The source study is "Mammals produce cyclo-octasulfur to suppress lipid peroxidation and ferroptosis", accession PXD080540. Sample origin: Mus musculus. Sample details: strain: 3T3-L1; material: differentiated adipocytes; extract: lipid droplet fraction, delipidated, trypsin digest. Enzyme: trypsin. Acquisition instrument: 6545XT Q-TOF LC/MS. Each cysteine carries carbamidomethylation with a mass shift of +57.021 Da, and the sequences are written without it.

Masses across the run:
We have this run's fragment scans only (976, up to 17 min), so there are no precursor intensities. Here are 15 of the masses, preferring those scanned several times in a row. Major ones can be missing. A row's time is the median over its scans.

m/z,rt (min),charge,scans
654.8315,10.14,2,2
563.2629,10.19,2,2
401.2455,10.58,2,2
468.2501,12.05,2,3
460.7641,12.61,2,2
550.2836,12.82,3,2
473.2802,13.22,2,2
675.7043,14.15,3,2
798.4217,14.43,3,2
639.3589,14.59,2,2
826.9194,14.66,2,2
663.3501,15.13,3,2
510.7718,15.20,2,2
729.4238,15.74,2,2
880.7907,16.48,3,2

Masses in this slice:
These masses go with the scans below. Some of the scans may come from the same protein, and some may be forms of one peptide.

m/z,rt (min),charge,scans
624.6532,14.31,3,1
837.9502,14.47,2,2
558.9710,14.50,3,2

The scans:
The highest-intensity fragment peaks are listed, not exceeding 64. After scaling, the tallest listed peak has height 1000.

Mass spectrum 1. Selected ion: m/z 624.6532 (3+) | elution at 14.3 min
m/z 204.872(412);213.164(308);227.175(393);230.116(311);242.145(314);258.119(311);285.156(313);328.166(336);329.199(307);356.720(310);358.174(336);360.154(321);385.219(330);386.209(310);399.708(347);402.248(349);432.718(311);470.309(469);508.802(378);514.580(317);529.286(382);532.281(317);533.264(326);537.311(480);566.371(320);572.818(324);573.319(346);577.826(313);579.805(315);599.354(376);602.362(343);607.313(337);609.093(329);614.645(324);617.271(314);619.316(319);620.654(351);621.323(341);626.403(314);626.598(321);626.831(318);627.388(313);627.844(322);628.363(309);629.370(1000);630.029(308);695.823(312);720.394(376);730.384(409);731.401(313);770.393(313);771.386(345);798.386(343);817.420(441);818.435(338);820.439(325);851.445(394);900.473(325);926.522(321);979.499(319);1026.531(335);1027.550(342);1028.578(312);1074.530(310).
Proposed peptide: GVQGASNLAAWSMEPVVR [90%]
Peaks accounted for: y_4 470.309, y_7 817.420, y_6 730.384, b_10-H2O 851.445, y_5 599.354, y_11-NH3++ 621.323, b_3 285.156, y_9 1074.530

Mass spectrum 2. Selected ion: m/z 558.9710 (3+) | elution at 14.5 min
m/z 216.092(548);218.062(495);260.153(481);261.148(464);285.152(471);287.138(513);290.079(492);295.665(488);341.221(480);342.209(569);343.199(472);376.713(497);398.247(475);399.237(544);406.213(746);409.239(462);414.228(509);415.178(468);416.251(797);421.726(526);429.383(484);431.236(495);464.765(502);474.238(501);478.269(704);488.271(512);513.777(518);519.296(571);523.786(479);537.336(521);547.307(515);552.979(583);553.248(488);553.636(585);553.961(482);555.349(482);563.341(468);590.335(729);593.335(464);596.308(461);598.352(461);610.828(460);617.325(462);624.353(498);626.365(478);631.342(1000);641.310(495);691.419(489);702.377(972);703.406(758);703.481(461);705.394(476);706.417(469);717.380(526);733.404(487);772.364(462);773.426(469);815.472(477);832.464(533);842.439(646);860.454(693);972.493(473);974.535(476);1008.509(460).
Proposed peptide: VLGATLAGCELALGMAK [98%]
Peaks accounted for: y_7 703.406, y_4 406.213, y_6 590.335, y_5 519.296, y_8 832.464, b_6-H2O 537.336, y_6++ 295.665, b_6 555.349, y_5++ 260.153, b_4 341.221, b_10 972.493, y_12++ 617.325

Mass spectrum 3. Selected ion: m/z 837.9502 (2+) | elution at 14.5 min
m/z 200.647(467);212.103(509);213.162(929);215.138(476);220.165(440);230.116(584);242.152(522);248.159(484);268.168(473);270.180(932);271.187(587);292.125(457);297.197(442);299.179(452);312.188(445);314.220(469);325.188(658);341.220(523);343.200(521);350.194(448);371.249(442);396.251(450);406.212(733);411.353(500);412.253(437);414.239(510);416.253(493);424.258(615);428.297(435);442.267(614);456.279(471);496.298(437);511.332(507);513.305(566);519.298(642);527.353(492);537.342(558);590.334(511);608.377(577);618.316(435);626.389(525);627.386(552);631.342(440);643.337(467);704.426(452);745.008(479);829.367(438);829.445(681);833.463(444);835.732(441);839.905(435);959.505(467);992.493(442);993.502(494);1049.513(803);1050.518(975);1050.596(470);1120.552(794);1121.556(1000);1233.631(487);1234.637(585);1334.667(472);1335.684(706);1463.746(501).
Same neutral mass as scan 2, at another charge and at about the same time. Shared peaks include scan 2's b_4, y_4, y_5 and y_6.
Proposed peptide: VLGATLAGCELALGMAK [99%]
Peaks accounted for: y_11 isotope 1121.556, y_10 isotope 1050.518, b_3 270.180, b_2 213.162, y_10 1049.513, y_11 1120.552, y_4 406.212, p-NH3++ 829.445, y_5 519.298, b_5-H2O 424.258, b_5 442.267, y_12 isotope 1234.637, internal GAT 230.116, b_7-H2O 608.377, b_6-H2O 537.342, b_7 626.389, b_4 341.220, internal LGA 242.152, internal LGAT 343.200, y_6 590.334, internal GAT-H2O 212.103, y_9 isotope 993.502, y_12 1233.631, y_13 1334.667, y_9 992.493

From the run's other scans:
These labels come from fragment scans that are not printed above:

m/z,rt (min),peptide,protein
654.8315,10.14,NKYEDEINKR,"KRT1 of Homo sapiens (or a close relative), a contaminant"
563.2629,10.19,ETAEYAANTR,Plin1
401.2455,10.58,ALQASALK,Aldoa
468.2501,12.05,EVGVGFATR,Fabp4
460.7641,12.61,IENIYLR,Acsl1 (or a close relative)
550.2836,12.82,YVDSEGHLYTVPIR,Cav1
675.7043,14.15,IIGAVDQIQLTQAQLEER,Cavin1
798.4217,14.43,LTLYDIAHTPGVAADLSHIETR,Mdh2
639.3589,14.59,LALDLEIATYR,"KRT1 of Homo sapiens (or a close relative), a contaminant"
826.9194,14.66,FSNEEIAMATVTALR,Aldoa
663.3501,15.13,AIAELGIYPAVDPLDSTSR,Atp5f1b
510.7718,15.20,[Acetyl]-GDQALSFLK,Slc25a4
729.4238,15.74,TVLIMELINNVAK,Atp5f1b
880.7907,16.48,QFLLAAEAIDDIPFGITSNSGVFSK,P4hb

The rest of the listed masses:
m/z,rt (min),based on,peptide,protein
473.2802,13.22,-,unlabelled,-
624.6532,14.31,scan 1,GVQGASNLAAWSMEPVVR,Plin1
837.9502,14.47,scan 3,VLGATLAGCELALGMAK,Plin1
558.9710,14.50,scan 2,VLGATLAGCELALGMAK,Plin1

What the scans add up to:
- Scans 1, 2 and 3: 2 peptides of Perilipin-1 (Plin1, Q8CGN5). These scans cover residues 61-78 and 142-158 of its 517 residues.